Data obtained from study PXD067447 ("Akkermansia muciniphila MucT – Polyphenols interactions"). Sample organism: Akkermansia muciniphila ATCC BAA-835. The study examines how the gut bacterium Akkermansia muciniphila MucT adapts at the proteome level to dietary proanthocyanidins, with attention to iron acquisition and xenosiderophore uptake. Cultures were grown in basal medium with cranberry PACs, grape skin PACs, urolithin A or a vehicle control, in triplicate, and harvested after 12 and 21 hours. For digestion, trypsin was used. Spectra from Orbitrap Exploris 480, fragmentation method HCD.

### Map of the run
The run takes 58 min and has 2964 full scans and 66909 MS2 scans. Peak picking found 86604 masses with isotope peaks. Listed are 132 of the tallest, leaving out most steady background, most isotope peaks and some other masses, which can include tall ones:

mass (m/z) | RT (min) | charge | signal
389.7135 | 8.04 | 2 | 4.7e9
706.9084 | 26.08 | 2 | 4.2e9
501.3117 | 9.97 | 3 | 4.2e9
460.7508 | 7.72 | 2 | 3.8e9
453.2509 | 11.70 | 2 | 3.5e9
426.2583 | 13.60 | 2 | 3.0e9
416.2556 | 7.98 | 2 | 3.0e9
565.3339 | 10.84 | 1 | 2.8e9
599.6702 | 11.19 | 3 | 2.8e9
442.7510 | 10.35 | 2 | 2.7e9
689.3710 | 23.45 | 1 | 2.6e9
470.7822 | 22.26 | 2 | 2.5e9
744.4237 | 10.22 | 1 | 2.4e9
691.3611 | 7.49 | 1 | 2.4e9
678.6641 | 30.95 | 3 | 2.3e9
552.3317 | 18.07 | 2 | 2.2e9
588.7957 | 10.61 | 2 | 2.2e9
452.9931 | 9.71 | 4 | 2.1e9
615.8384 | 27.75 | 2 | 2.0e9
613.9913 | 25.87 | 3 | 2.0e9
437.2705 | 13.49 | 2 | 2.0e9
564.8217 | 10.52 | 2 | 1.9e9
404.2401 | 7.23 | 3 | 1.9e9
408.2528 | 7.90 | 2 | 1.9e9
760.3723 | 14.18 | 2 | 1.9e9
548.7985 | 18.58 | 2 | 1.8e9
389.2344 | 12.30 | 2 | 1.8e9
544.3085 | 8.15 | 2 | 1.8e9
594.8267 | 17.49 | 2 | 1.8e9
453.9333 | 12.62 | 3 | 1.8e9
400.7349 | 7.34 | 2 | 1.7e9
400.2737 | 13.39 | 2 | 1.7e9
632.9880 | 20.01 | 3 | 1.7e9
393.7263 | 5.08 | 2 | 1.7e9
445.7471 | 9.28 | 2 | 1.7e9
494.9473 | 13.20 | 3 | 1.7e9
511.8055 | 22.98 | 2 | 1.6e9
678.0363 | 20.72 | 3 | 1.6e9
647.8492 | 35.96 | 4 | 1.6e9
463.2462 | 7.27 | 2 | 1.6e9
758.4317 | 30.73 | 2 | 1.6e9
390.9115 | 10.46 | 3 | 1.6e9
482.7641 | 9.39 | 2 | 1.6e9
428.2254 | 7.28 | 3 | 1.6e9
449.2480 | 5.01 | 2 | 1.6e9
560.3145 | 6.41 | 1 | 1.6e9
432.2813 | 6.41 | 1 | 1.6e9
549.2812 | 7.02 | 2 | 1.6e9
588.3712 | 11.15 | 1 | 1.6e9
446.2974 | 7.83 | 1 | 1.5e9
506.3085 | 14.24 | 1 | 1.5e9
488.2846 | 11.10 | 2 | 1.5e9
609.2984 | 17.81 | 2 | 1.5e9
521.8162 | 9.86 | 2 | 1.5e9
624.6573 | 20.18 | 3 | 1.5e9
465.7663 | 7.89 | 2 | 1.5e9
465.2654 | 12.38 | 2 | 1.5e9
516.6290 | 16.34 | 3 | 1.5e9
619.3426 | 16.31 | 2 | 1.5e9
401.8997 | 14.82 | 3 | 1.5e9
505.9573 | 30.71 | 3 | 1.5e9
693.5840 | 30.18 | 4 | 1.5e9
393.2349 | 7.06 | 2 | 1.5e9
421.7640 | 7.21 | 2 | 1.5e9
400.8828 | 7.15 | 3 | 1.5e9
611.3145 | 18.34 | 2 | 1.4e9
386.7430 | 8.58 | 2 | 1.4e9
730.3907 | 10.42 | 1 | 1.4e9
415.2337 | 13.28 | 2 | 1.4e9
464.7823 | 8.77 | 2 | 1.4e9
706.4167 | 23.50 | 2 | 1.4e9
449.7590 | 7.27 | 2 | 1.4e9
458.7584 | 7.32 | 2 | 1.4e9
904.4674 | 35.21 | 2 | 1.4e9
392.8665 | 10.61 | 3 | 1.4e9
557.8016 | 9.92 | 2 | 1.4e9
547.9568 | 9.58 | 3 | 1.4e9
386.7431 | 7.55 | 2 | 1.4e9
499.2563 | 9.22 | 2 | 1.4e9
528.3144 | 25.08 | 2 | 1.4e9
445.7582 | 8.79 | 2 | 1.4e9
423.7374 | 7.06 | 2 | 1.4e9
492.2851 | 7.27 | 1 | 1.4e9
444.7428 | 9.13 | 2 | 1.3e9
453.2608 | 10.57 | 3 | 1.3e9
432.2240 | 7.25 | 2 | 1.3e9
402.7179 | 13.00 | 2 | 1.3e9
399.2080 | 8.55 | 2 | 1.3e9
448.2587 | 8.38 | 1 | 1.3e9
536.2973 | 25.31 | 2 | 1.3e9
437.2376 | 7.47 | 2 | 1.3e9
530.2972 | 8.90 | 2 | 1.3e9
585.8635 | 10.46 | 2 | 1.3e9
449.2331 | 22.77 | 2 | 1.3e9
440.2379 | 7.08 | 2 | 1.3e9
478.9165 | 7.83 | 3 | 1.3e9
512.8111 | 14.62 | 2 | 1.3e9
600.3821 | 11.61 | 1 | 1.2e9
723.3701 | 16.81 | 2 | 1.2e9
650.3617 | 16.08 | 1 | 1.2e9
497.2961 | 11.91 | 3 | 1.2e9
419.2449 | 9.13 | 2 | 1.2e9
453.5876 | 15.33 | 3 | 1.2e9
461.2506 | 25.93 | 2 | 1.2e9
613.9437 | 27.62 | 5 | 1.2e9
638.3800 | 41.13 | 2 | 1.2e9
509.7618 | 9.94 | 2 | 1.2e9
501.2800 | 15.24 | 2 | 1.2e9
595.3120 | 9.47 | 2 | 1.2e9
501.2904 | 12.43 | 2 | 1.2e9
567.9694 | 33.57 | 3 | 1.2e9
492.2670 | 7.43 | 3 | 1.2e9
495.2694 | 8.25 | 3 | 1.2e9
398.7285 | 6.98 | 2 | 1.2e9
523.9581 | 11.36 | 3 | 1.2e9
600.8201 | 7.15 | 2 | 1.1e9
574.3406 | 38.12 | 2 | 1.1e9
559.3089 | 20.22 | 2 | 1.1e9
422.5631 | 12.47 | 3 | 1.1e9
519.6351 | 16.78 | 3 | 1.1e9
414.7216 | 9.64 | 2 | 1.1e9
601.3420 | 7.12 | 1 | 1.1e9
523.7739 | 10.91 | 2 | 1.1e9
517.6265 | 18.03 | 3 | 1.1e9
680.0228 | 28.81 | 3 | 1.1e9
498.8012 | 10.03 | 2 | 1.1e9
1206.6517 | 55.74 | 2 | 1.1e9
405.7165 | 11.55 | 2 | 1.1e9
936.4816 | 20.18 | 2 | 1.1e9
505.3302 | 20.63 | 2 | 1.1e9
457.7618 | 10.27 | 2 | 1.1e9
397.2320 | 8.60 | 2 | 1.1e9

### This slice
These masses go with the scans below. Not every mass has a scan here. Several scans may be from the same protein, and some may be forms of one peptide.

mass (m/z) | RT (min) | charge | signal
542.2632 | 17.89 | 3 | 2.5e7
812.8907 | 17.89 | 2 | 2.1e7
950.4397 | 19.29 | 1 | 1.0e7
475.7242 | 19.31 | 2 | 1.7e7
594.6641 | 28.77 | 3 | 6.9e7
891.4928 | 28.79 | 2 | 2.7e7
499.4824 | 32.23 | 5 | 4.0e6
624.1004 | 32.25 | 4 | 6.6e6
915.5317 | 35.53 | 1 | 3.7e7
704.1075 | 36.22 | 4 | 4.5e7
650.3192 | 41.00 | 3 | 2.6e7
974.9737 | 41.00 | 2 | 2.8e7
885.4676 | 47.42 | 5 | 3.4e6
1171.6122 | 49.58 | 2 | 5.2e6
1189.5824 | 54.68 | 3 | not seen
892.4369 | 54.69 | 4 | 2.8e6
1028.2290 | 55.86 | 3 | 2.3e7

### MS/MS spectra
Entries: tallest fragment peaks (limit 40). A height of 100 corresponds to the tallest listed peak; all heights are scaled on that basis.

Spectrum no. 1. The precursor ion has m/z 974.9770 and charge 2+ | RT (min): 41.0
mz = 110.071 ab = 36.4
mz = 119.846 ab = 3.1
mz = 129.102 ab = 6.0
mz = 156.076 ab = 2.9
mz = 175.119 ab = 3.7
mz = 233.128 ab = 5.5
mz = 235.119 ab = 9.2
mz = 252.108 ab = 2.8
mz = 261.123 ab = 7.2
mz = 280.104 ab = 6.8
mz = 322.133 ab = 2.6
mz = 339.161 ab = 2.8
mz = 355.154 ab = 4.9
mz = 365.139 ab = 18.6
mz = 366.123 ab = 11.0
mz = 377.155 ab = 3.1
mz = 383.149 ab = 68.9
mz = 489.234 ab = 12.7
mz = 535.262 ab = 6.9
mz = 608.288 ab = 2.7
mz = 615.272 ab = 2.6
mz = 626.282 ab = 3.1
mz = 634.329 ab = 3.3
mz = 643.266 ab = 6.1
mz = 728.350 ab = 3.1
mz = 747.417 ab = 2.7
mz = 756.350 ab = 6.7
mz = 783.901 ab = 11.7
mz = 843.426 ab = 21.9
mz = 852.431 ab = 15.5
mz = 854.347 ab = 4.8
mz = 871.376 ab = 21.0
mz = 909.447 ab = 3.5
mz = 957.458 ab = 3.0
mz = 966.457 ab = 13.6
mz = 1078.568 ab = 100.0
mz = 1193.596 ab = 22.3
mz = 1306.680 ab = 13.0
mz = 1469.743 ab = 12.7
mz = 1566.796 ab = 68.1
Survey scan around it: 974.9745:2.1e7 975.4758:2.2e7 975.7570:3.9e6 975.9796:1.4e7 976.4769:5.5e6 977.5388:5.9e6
Proposed sequence: MNHPYLDPSFLVSWSR (almost certain, 99%)
Protein: oligopeptidase A (Amuc_2167, B2UPU6)
Peaks accounted for: 1078.568 y9; 383.149 b3; 1566.796 y13; 110.071 immonium H; 1193.596 y10; 843.426 y14-H2O²⁺; 871.376 b7; 365.139 b3-H2O; 852.431 y14²⁺; 966.457 p-NH3²⁺; 1306.680 y11; 1469.743 y12; 489.234 internal-PYLD; 783.901 y13²⁺; 366.123 b3-NH3; 235.119 internal-HP; 261.123 internal-PY; 535.262 y4; 756.350 b6; 643.266 b5; 233.128 internal-PY-CO; 355.154 a3; 854.347 b7-NH3; 175.119 y1; 909.447 y15²⁺; 634.329 y5; 728.350 a6; 252.108 internal-NH; 747.417 y6; 615.272 a5

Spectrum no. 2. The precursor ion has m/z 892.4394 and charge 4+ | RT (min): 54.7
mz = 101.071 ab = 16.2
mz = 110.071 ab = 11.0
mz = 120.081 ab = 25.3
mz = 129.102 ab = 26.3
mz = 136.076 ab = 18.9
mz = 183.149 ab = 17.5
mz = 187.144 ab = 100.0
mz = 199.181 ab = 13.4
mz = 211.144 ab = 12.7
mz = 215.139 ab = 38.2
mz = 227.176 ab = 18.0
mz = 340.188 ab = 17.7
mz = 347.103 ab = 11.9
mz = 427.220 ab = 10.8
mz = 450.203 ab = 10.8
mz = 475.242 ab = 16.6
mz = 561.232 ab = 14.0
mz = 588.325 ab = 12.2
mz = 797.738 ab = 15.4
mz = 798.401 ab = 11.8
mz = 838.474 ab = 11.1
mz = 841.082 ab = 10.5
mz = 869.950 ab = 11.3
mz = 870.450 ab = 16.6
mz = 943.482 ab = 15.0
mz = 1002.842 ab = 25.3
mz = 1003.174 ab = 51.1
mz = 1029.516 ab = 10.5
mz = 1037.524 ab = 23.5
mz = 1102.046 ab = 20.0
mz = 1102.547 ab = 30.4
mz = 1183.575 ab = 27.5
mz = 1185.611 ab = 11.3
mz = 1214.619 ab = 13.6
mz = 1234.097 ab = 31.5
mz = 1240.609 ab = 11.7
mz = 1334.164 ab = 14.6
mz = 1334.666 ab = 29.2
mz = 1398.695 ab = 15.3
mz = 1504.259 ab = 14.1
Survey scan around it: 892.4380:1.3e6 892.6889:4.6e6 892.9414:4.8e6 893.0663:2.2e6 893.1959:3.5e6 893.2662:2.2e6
Proposed sequence: TICDQPLESLTYESTFGALEKASEDLHLGWGR (highly likely, 90%)
Protein: oligopeptidase A (Amuc_2167, B2UPU6)
Peaks accounted for: 187.144 a2; 1003.174 y27³⁺ 13C; 215.139 b2; 1234.097 y22²⁺; 1102.547 y20²⁺ 13C; 1334.666 y24²⁺ 13C; 1183.575 y21²⁺; 120.081 immonium F; 1002.842 y27³⁺; 1037.524 y19²⁺; 1102.046 y20²⁺; 136.076 immonium Y; 340.188 internal-PLE; 183.149 internal-PL-CO; 870.450 y16²⁺ 13C; 475.242 y4; 101.071 immonium Q; 943.482 y17²⁺; 1334.164 y24²⁺; 561.232 b5; 211.144 internal-PL; 588.325 y5; 347.103 internal-CDQ; 1240.609 y11; 869.950 y16²⁺; 838.474 y7; 110.071 immonium H; 427.220 internal-PLES

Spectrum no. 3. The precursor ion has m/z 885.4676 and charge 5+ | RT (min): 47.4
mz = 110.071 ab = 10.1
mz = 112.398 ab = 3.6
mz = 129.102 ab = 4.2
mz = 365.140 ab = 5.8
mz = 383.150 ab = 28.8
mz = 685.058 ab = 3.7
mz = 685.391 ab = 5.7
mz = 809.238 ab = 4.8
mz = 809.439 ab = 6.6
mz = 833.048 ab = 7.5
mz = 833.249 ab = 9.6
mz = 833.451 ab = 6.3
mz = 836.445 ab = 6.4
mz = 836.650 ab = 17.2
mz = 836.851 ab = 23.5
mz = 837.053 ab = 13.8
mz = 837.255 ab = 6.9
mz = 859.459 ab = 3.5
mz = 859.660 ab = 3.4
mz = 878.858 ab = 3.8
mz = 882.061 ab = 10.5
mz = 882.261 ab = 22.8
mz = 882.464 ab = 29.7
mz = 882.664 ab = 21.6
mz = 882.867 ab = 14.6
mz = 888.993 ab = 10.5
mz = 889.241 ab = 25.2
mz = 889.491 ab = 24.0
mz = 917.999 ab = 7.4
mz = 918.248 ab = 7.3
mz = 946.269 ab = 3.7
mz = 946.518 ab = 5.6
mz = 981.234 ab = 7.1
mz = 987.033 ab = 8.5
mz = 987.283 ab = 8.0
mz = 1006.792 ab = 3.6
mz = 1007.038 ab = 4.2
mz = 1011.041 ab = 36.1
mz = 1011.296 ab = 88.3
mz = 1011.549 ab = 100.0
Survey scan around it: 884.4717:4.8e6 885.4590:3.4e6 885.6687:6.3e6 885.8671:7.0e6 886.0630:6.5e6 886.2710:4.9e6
Proposed sequence: MNHPYLDPSFLVSWSRLTPEAIRPDITEAISRAKENIR (about even, 60%)
Protein: oligopeptidase A (Amuc_2167, B2UPU6), if the peptide is right
Peaks accounted for: 882.464 p-NH3⁵⁺ 13C2; 383.150 b3; 836.851 y36⁵⁺ 13C2; 882.261 p-NH3⁵⁺ 13C; 882.664 p-NH3⁵⁺ 13C3; 836.650 y36⁵⁺ 13C; 837.053 y36⁵⁺ 13C3; 882.061 p-NH3⁵⁺; 110.071 immonium H; 836.445 y36⁵⁺; 365.140 b3-H2O; 685.391 y12-H2O²⁺; 685.058 y18³⁺

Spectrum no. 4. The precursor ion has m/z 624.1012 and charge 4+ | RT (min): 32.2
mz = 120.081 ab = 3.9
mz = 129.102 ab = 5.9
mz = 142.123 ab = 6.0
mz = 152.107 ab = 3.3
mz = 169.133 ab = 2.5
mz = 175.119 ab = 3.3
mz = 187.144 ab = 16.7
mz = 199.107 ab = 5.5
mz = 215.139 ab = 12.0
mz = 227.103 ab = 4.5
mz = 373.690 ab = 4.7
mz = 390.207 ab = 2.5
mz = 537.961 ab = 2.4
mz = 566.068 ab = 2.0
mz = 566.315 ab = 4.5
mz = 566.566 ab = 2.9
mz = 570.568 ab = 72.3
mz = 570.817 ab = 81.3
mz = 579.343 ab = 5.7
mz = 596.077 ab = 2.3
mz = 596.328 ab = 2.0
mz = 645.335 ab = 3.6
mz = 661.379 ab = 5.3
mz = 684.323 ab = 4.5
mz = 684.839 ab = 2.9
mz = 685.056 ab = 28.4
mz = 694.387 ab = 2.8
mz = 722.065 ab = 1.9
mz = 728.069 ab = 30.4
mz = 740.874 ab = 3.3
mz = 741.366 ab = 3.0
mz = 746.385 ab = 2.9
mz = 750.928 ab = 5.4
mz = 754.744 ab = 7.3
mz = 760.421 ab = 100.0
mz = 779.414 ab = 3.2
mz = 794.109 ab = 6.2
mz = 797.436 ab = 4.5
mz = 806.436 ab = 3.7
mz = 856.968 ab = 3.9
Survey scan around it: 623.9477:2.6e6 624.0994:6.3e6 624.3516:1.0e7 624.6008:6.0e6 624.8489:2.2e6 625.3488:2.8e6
Proposed sequence: LTPEAIRPDITEAISRAKENIR (highly likely, 90%)
Protein: oligopeptidase A (Amuc_2167, B2UPU6)
Peaks accounted for: 760.421 y20³⁺; 570.817 y20⁴⁺ 13C; 570.568 y20⁴⁺; 728.069 y19³⁺; 685.056 y18³⁺; 187.144 a2; 215.139 b2; 794.109 y21³⁺; 579.343 y10²⁺; 199.107 internal-TP; 750.928 y13²⁺; 661.379 y17³⁺; 227.103 internal-PE; 856.968 y15²⁺; 175.119 y1; 694.387 y12²⁺

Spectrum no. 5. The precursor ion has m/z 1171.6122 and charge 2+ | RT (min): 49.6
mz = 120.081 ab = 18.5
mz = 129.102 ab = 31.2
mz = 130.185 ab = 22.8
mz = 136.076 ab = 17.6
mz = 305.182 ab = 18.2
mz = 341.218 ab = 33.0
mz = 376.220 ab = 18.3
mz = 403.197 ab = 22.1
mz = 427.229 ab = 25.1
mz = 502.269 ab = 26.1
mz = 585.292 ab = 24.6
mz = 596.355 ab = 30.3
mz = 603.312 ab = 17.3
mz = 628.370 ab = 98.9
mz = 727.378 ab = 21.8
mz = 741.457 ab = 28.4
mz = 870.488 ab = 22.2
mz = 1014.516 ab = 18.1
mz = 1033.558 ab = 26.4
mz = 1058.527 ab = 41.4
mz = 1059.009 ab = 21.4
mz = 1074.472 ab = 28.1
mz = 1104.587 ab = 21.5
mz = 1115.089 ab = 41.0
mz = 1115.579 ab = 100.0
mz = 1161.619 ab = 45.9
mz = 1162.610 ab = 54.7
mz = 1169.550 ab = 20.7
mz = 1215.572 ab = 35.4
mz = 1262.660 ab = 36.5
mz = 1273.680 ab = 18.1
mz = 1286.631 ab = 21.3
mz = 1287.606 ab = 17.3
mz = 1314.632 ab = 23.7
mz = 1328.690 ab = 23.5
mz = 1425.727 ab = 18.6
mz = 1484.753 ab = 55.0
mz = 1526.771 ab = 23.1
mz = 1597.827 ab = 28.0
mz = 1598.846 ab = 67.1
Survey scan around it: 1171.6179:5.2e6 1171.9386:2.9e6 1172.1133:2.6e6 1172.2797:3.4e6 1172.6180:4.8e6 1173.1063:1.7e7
Proposed sequence: EAIGEMLPEVVAFSSSVPLNPR (about even, 60%) or ELAHRHISFSDYLFHLAASK (less likely, 10%)
The fragments do not clearly separate these candidates.
Protein: oligopeptidase A (Amuc_2167, B2UPU6), if the peptide is right
Fragments explained for the leading candidate: 1598.846 y15; 1484.753 y14-NH3; 1162.610 p-H2O²⁺; 596.355 y5; 120.081 immonium F; 1273.680 y12

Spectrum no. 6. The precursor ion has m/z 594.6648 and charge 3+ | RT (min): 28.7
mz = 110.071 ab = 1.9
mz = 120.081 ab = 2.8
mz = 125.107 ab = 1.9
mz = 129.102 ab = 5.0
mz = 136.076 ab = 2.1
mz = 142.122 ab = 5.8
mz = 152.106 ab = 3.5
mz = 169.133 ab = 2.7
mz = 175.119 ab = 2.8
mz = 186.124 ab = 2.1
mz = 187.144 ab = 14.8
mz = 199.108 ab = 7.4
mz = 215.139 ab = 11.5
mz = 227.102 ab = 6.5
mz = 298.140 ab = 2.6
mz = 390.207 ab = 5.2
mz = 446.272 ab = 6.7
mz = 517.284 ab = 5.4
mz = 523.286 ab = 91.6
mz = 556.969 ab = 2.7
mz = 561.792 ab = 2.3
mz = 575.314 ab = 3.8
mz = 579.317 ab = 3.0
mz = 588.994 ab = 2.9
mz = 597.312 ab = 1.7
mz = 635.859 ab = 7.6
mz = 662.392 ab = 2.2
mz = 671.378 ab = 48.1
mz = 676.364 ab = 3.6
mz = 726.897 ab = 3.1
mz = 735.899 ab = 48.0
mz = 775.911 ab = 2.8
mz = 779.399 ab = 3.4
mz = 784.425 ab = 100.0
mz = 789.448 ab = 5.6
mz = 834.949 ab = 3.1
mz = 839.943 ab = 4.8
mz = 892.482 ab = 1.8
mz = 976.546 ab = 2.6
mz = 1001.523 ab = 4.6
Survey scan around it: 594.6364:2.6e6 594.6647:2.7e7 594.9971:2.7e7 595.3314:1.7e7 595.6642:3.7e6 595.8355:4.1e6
Compared with scan 4, the neutral mass is about 711.40 Da lighter. Shared peaks include that scan's b2 and y1. Shifted by that mass, divided by the ion's charge: scan 4's y20³⁺ to 523.286 (y14³⁺ here), y21³⁺ to 556.969 (y15³⁺ here).
Proposed sequence: LTPEAIRPDITEAISR (almost certain, 99%)
Protein: oligopeptidase A (Amuc_2167, B2UPU6)
Peaks accounted for: 784.425 y14²⁺; 523.286 y14³⁺; 671.378 y12²⁺; 735.899 y13²⁺; 187.144 a2; 215.139 b2; 635.859 y11²⁺; 199.108 internal-TP; 446.272 y4; 227.102 internal-PE; 789.448 y7; 1001.523 y9; 575.314 y5; 676.364 y6; 726.897 y13-H2O²⁺; 834.949 y15²⁺; 579.317 y10²⁺; 175.119 y1; 775.911 y14-NH3²⁺; 556.969 y15³⁺; 298.140 internal-PEA

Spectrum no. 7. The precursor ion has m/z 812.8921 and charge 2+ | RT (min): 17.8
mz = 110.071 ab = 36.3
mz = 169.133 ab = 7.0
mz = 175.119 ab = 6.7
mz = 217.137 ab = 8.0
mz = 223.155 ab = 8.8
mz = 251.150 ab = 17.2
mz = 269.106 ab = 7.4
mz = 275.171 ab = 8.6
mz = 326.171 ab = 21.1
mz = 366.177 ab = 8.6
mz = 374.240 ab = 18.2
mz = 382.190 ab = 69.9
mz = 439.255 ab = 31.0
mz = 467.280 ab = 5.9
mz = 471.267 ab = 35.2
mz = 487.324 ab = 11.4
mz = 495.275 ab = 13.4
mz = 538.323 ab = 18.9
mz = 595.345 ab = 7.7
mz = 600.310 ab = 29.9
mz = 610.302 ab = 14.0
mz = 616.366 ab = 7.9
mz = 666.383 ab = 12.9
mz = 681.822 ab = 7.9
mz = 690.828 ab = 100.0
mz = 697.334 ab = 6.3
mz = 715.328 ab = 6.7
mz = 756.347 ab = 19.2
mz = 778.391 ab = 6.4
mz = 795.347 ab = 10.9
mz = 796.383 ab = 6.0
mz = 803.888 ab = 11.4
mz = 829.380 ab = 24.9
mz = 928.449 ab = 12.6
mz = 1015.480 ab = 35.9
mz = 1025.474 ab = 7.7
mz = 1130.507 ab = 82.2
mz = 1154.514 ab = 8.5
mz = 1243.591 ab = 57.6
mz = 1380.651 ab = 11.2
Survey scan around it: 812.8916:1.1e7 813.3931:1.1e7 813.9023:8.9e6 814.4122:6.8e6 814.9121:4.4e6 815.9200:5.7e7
Proposed sequence: IMHLDSVNDEPAQR (almost certain, 99%)
Protein: oligopeptidase A (Amuc_2167, B2UPU6)
Peaks accounted for: 690.828 y12²⁺; 1130.507 y10; 382.190 b3; 1243.591 y11; 110.071 immonium H; 1015.480 y9; 471.267 y4; 600.310 y5; 829.380 y7; 756.347 y13²⁺; 251.150 internal-HL; 610.302 b5; 495.275 b4; 928.449 y8; 803.888 p-H2O²⁺; 1380.651 y12; 223.155 internal-HL-CO; 366.177 internal-HLD; 1154.514 b10; 217.137 a2; 681.822 y12-H2O²⁺; 1025.474 b9; 269.106 internal-MH; 175.119 y1; 778.391 b7-H2O; 697.334 b6; 467.280 a4

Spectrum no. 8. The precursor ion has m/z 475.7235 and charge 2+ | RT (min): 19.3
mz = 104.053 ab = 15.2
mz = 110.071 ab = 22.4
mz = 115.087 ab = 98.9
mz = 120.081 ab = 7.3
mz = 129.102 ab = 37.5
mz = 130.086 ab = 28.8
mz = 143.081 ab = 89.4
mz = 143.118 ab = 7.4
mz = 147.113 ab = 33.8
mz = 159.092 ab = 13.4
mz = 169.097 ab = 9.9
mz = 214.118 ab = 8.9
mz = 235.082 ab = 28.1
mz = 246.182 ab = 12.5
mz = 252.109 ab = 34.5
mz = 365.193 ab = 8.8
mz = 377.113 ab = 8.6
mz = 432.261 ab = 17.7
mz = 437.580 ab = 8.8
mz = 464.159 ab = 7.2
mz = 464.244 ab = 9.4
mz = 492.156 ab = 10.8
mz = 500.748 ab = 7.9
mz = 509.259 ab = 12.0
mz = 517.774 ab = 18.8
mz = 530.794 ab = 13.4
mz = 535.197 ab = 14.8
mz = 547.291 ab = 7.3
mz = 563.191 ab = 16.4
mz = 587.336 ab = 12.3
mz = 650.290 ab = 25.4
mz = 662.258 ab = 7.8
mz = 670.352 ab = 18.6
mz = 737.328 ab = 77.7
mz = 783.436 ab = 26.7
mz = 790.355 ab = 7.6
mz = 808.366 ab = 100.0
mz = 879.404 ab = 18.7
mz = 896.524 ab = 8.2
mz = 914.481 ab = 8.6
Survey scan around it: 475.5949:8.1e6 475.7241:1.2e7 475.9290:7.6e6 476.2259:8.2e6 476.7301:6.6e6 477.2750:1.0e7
Proposed sequence: AAASCDWVK (almost certain, 99%)
Protein: oligopeptidase A (Amuc_2167, B2UPU6)
Peaks accounted for: 808.366 y7; 115.087 a2; 143.081 b2; 737.328 y6; 129.102 y1-H2O; 147.113 y1; 130.086 y1-NH3; 650.290 y5; 879.404 y8; 432.261 y3; 159.092 immonium W; 246.182 y2; 492.156 internal-SCDW; 214.118 b3; 377.113 internal-ASCD; 790.355 y7-H2O; 547.291 y4

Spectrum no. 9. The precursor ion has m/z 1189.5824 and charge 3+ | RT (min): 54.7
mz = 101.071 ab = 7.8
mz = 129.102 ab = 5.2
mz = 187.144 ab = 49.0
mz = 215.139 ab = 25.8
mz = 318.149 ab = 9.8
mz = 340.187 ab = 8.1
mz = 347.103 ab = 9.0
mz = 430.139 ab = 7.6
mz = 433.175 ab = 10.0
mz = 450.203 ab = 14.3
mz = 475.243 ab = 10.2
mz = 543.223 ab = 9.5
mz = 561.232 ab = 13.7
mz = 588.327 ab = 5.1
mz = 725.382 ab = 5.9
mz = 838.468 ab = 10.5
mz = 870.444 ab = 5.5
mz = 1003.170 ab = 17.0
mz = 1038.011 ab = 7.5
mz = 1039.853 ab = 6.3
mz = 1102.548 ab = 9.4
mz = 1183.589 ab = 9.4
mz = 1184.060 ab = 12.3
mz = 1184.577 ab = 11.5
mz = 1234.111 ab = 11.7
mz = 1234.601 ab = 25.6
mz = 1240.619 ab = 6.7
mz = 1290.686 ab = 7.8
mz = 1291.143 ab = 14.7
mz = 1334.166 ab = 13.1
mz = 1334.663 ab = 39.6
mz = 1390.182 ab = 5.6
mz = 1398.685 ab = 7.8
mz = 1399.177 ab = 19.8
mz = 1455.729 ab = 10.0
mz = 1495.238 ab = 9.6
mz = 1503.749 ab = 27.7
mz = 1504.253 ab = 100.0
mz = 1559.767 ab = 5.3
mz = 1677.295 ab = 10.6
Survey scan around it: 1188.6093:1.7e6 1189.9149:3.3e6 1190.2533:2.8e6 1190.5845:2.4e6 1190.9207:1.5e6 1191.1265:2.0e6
Same neutral mass as scan 2, in a different charge state and at about the same time. The peaks in common include scan 2's b5, y4, y5, y7, y11, y21²⁺, y22²⁺ and y24²⁺.
Proposed sequence: TICDQPLESLTYESTFGALEKASEDLHLGWGR (highly likely, 90%)
Protein: oligopeptidase A (Amuc_2167, B2UPU6)
Peaks accounted for: 187.144 a2; 1334.663 y24²⁺ 13C; 1503.749 y27²⁺; 215.139 b2; 1234.601 b23-NH3²⁺; 1399.177 y25²⁺ 13C; 561.232 b5; 1334.166 y24²⁺; 1234.111 y22²⁺; 838.468 y7; 475.243 y4; 433.175 b4; 318.149 b3; 1495.238 y27-NH3²⁺; 543.223 b5-H2O; 1183.589 y21²⁺; 347.103 internal-CDQ; 340.187 internal-PLE; 1398.685 y25²⁺; 101.071 immonium Q; 1240.619 y11; 725.382 y6; 1390.182 y25-NH3²⁺; 588.327 y5

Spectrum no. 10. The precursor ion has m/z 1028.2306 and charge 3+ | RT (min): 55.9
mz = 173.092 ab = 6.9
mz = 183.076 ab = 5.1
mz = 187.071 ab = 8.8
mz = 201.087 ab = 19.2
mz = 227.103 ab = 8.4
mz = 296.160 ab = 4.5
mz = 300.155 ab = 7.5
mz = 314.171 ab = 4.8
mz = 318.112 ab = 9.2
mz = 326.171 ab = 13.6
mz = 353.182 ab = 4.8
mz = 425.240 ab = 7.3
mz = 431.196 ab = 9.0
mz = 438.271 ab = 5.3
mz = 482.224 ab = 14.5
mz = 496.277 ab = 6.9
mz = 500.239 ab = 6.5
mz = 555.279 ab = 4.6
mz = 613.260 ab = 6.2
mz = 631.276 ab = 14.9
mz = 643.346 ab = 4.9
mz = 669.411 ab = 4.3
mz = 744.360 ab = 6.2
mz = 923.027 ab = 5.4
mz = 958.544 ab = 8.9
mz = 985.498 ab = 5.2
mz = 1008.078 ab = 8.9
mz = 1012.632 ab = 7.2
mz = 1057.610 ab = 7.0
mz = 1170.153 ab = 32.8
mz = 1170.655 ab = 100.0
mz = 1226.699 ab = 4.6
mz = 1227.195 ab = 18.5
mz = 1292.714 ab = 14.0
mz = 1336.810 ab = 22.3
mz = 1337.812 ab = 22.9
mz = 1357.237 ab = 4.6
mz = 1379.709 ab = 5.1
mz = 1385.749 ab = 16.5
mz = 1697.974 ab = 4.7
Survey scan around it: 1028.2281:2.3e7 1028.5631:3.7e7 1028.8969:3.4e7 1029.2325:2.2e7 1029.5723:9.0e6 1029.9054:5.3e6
Proposed sequence: EAIGEMLPEVVAFSSSVPLNPRLWTVLK (highly likely, 90%)
Protein: oligopeptidase A (Amuc_2167, B2UPU6)
Peaks accounted for: 1170.153 y21²⁺; 1337.812 y11 13C; 1336.810 y11; 201.087 b2; 631.276 b6; 482.224 b5-H2O; 326.171 internal-PEV; 318.112 internal-GEM; 431.196 internal-IGEM; 300.155 internal-IGE; 425.240 internal-PEVV; 1012.632 y8; 496.277 internal-PEVVA; 173.092 a2; 500.239 b5; 613.260 b6-H2O; 744.360 b7; 183.076 b2-H2O; 643.346 internal-PEVVAF; 314.171 b3; 353.182 b4-H2O; 1226.699 y22²⁺; 296.160 b3-H2O

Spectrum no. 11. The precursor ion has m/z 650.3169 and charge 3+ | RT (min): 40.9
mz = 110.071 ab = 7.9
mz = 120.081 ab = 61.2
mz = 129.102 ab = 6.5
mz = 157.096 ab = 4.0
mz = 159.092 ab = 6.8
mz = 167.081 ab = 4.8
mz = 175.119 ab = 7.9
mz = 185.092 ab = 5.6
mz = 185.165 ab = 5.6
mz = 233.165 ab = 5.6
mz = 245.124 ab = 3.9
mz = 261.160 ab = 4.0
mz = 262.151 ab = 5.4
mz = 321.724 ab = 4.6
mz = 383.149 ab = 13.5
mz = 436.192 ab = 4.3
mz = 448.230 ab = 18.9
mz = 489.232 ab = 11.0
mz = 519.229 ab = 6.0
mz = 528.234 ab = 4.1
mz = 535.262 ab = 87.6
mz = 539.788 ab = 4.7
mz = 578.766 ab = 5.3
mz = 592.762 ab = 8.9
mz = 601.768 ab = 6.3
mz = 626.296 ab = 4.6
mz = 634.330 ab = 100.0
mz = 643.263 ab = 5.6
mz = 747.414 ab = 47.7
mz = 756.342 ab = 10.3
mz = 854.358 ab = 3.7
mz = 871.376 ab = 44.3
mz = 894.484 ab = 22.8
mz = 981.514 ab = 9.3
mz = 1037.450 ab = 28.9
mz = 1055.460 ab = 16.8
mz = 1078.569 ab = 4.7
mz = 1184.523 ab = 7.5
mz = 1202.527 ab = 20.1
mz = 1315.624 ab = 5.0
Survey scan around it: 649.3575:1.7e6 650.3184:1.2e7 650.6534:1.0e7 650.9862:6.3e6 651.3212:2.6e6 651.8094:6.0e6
Same neutral mass as scan 1, at another charge and at about the same time. Recurring here: that scan's b5, b6, b7, y1, y4, y5, y6 and y9.
Proposed sequence: MNHPYLDPSFLVSWSR (almost certain, 99%)
Protein: oligopeptidase A (Amuc_2167, B2UPU6)
Peaks accounted for: 634.330 y5; 535.262 y4; 120.081 immonium F; 747.414 y6; 871.376 b7; 1037.450 b9-H2O; 894.484 y7; 1202.527 b10; 448.230 y3; 1055.460 b9; 383.149 b3; 489.232 internal-PYLD; 756.342 b6; 981.514 y8; 592.762 b10-H2O²⁺; 110.071 immonium H; 175.119 y1; 1184.523 b10-H2O; 159.092 immonium W; 601.768 b10²⁺; 519.229 b9-H2O²⁺; 643.263 b5; 185.092 internal-PS; 233.165 internal-FL-CO; 262.151 y2; 1315.624 b11; 167.081 internal-PS-H2O; 1078.569 y9; 539.788 y9²⁺; 436.192 b7²⁺; 528.234 b9²⁺; 261.160 internal-FL; 157.096 internal-PS-CO; 245.124 y2-NH3

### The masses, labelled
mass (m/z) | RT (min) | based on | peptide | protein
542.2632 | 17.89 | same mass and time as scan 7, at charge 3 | IMHLDSVNDEPAQR | oligopeptidase A (B2UPU6)
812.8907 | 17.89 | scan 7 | IMHLDSVNDEPAQR | oligopeptidase A (B2UPU6)
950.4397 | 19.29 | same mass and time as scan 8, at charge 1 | AAASCDWVK | oligopeptidase A (B2UPU6)
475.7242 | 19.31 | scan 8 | AAASCDWVK | oligopeptidase A (B2UPU6)
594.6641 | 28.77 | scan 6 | LTPEAIRPDITEAISR | oligopeptidase A (B2UPU6)
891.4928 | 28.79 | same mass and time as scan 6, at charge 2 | LTPEAIRPDITEAISR | oligopeptidase A (B2UPU6)
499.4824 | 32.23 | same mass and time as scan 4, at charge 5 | LTPEAIRPDITEAISRAKENIR | oligopeptidase A (B2UPU6)
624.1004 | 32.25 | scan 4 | LTPEAIRPDITEAISRAKENIR | oligopeptidase A (B2UPU6)
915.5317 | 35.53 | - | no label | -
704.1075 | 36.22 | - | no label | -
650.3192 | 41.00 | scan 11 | MNHPYLDPSFLVSWSR | oligopeptidase A (B2UPU6)
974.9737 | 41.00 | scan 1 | MNHPYLDPSFLVSWSR | oligopeptidase A (B2UPU6)
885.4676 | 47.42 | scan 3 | MNHPYLDPSFLVSWSRLTPEAIRPDITEAISRAKENIR (uncertain) | oligopeptidase A (B2UPU6), if the peptide is right
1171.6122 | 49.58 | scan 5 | EAIGEMLPEVVAFSSSVPLNPR (uncertain) | oligopeptidase A (B2UPU6), if the peptide is right
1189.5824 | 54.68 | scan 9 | TICDQPLESLTYESTFGALEKASEDLHLGWGR | oligopeptidase A (B2UPU6)
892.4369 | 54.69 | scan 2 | TICDQPLESLTYESTFGALEKASEDLHLGWGR | oligopeptidase A (B2UPU6)
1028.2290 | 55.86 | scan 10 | EAIGEMLPEVVAFSSSVPLNPRLWTVLK | oligopeptidase A (B2UPU6)

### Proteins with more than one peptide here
- Scans 1, 2, 4, 6, 7, 8, 9, 10 and 11: 7 peptides of oligopeptidase A (Amuc_2167, B2UPU6). These scans cover residues 1-121 of its 700 residues. Scans 3 and 5 may belong here too.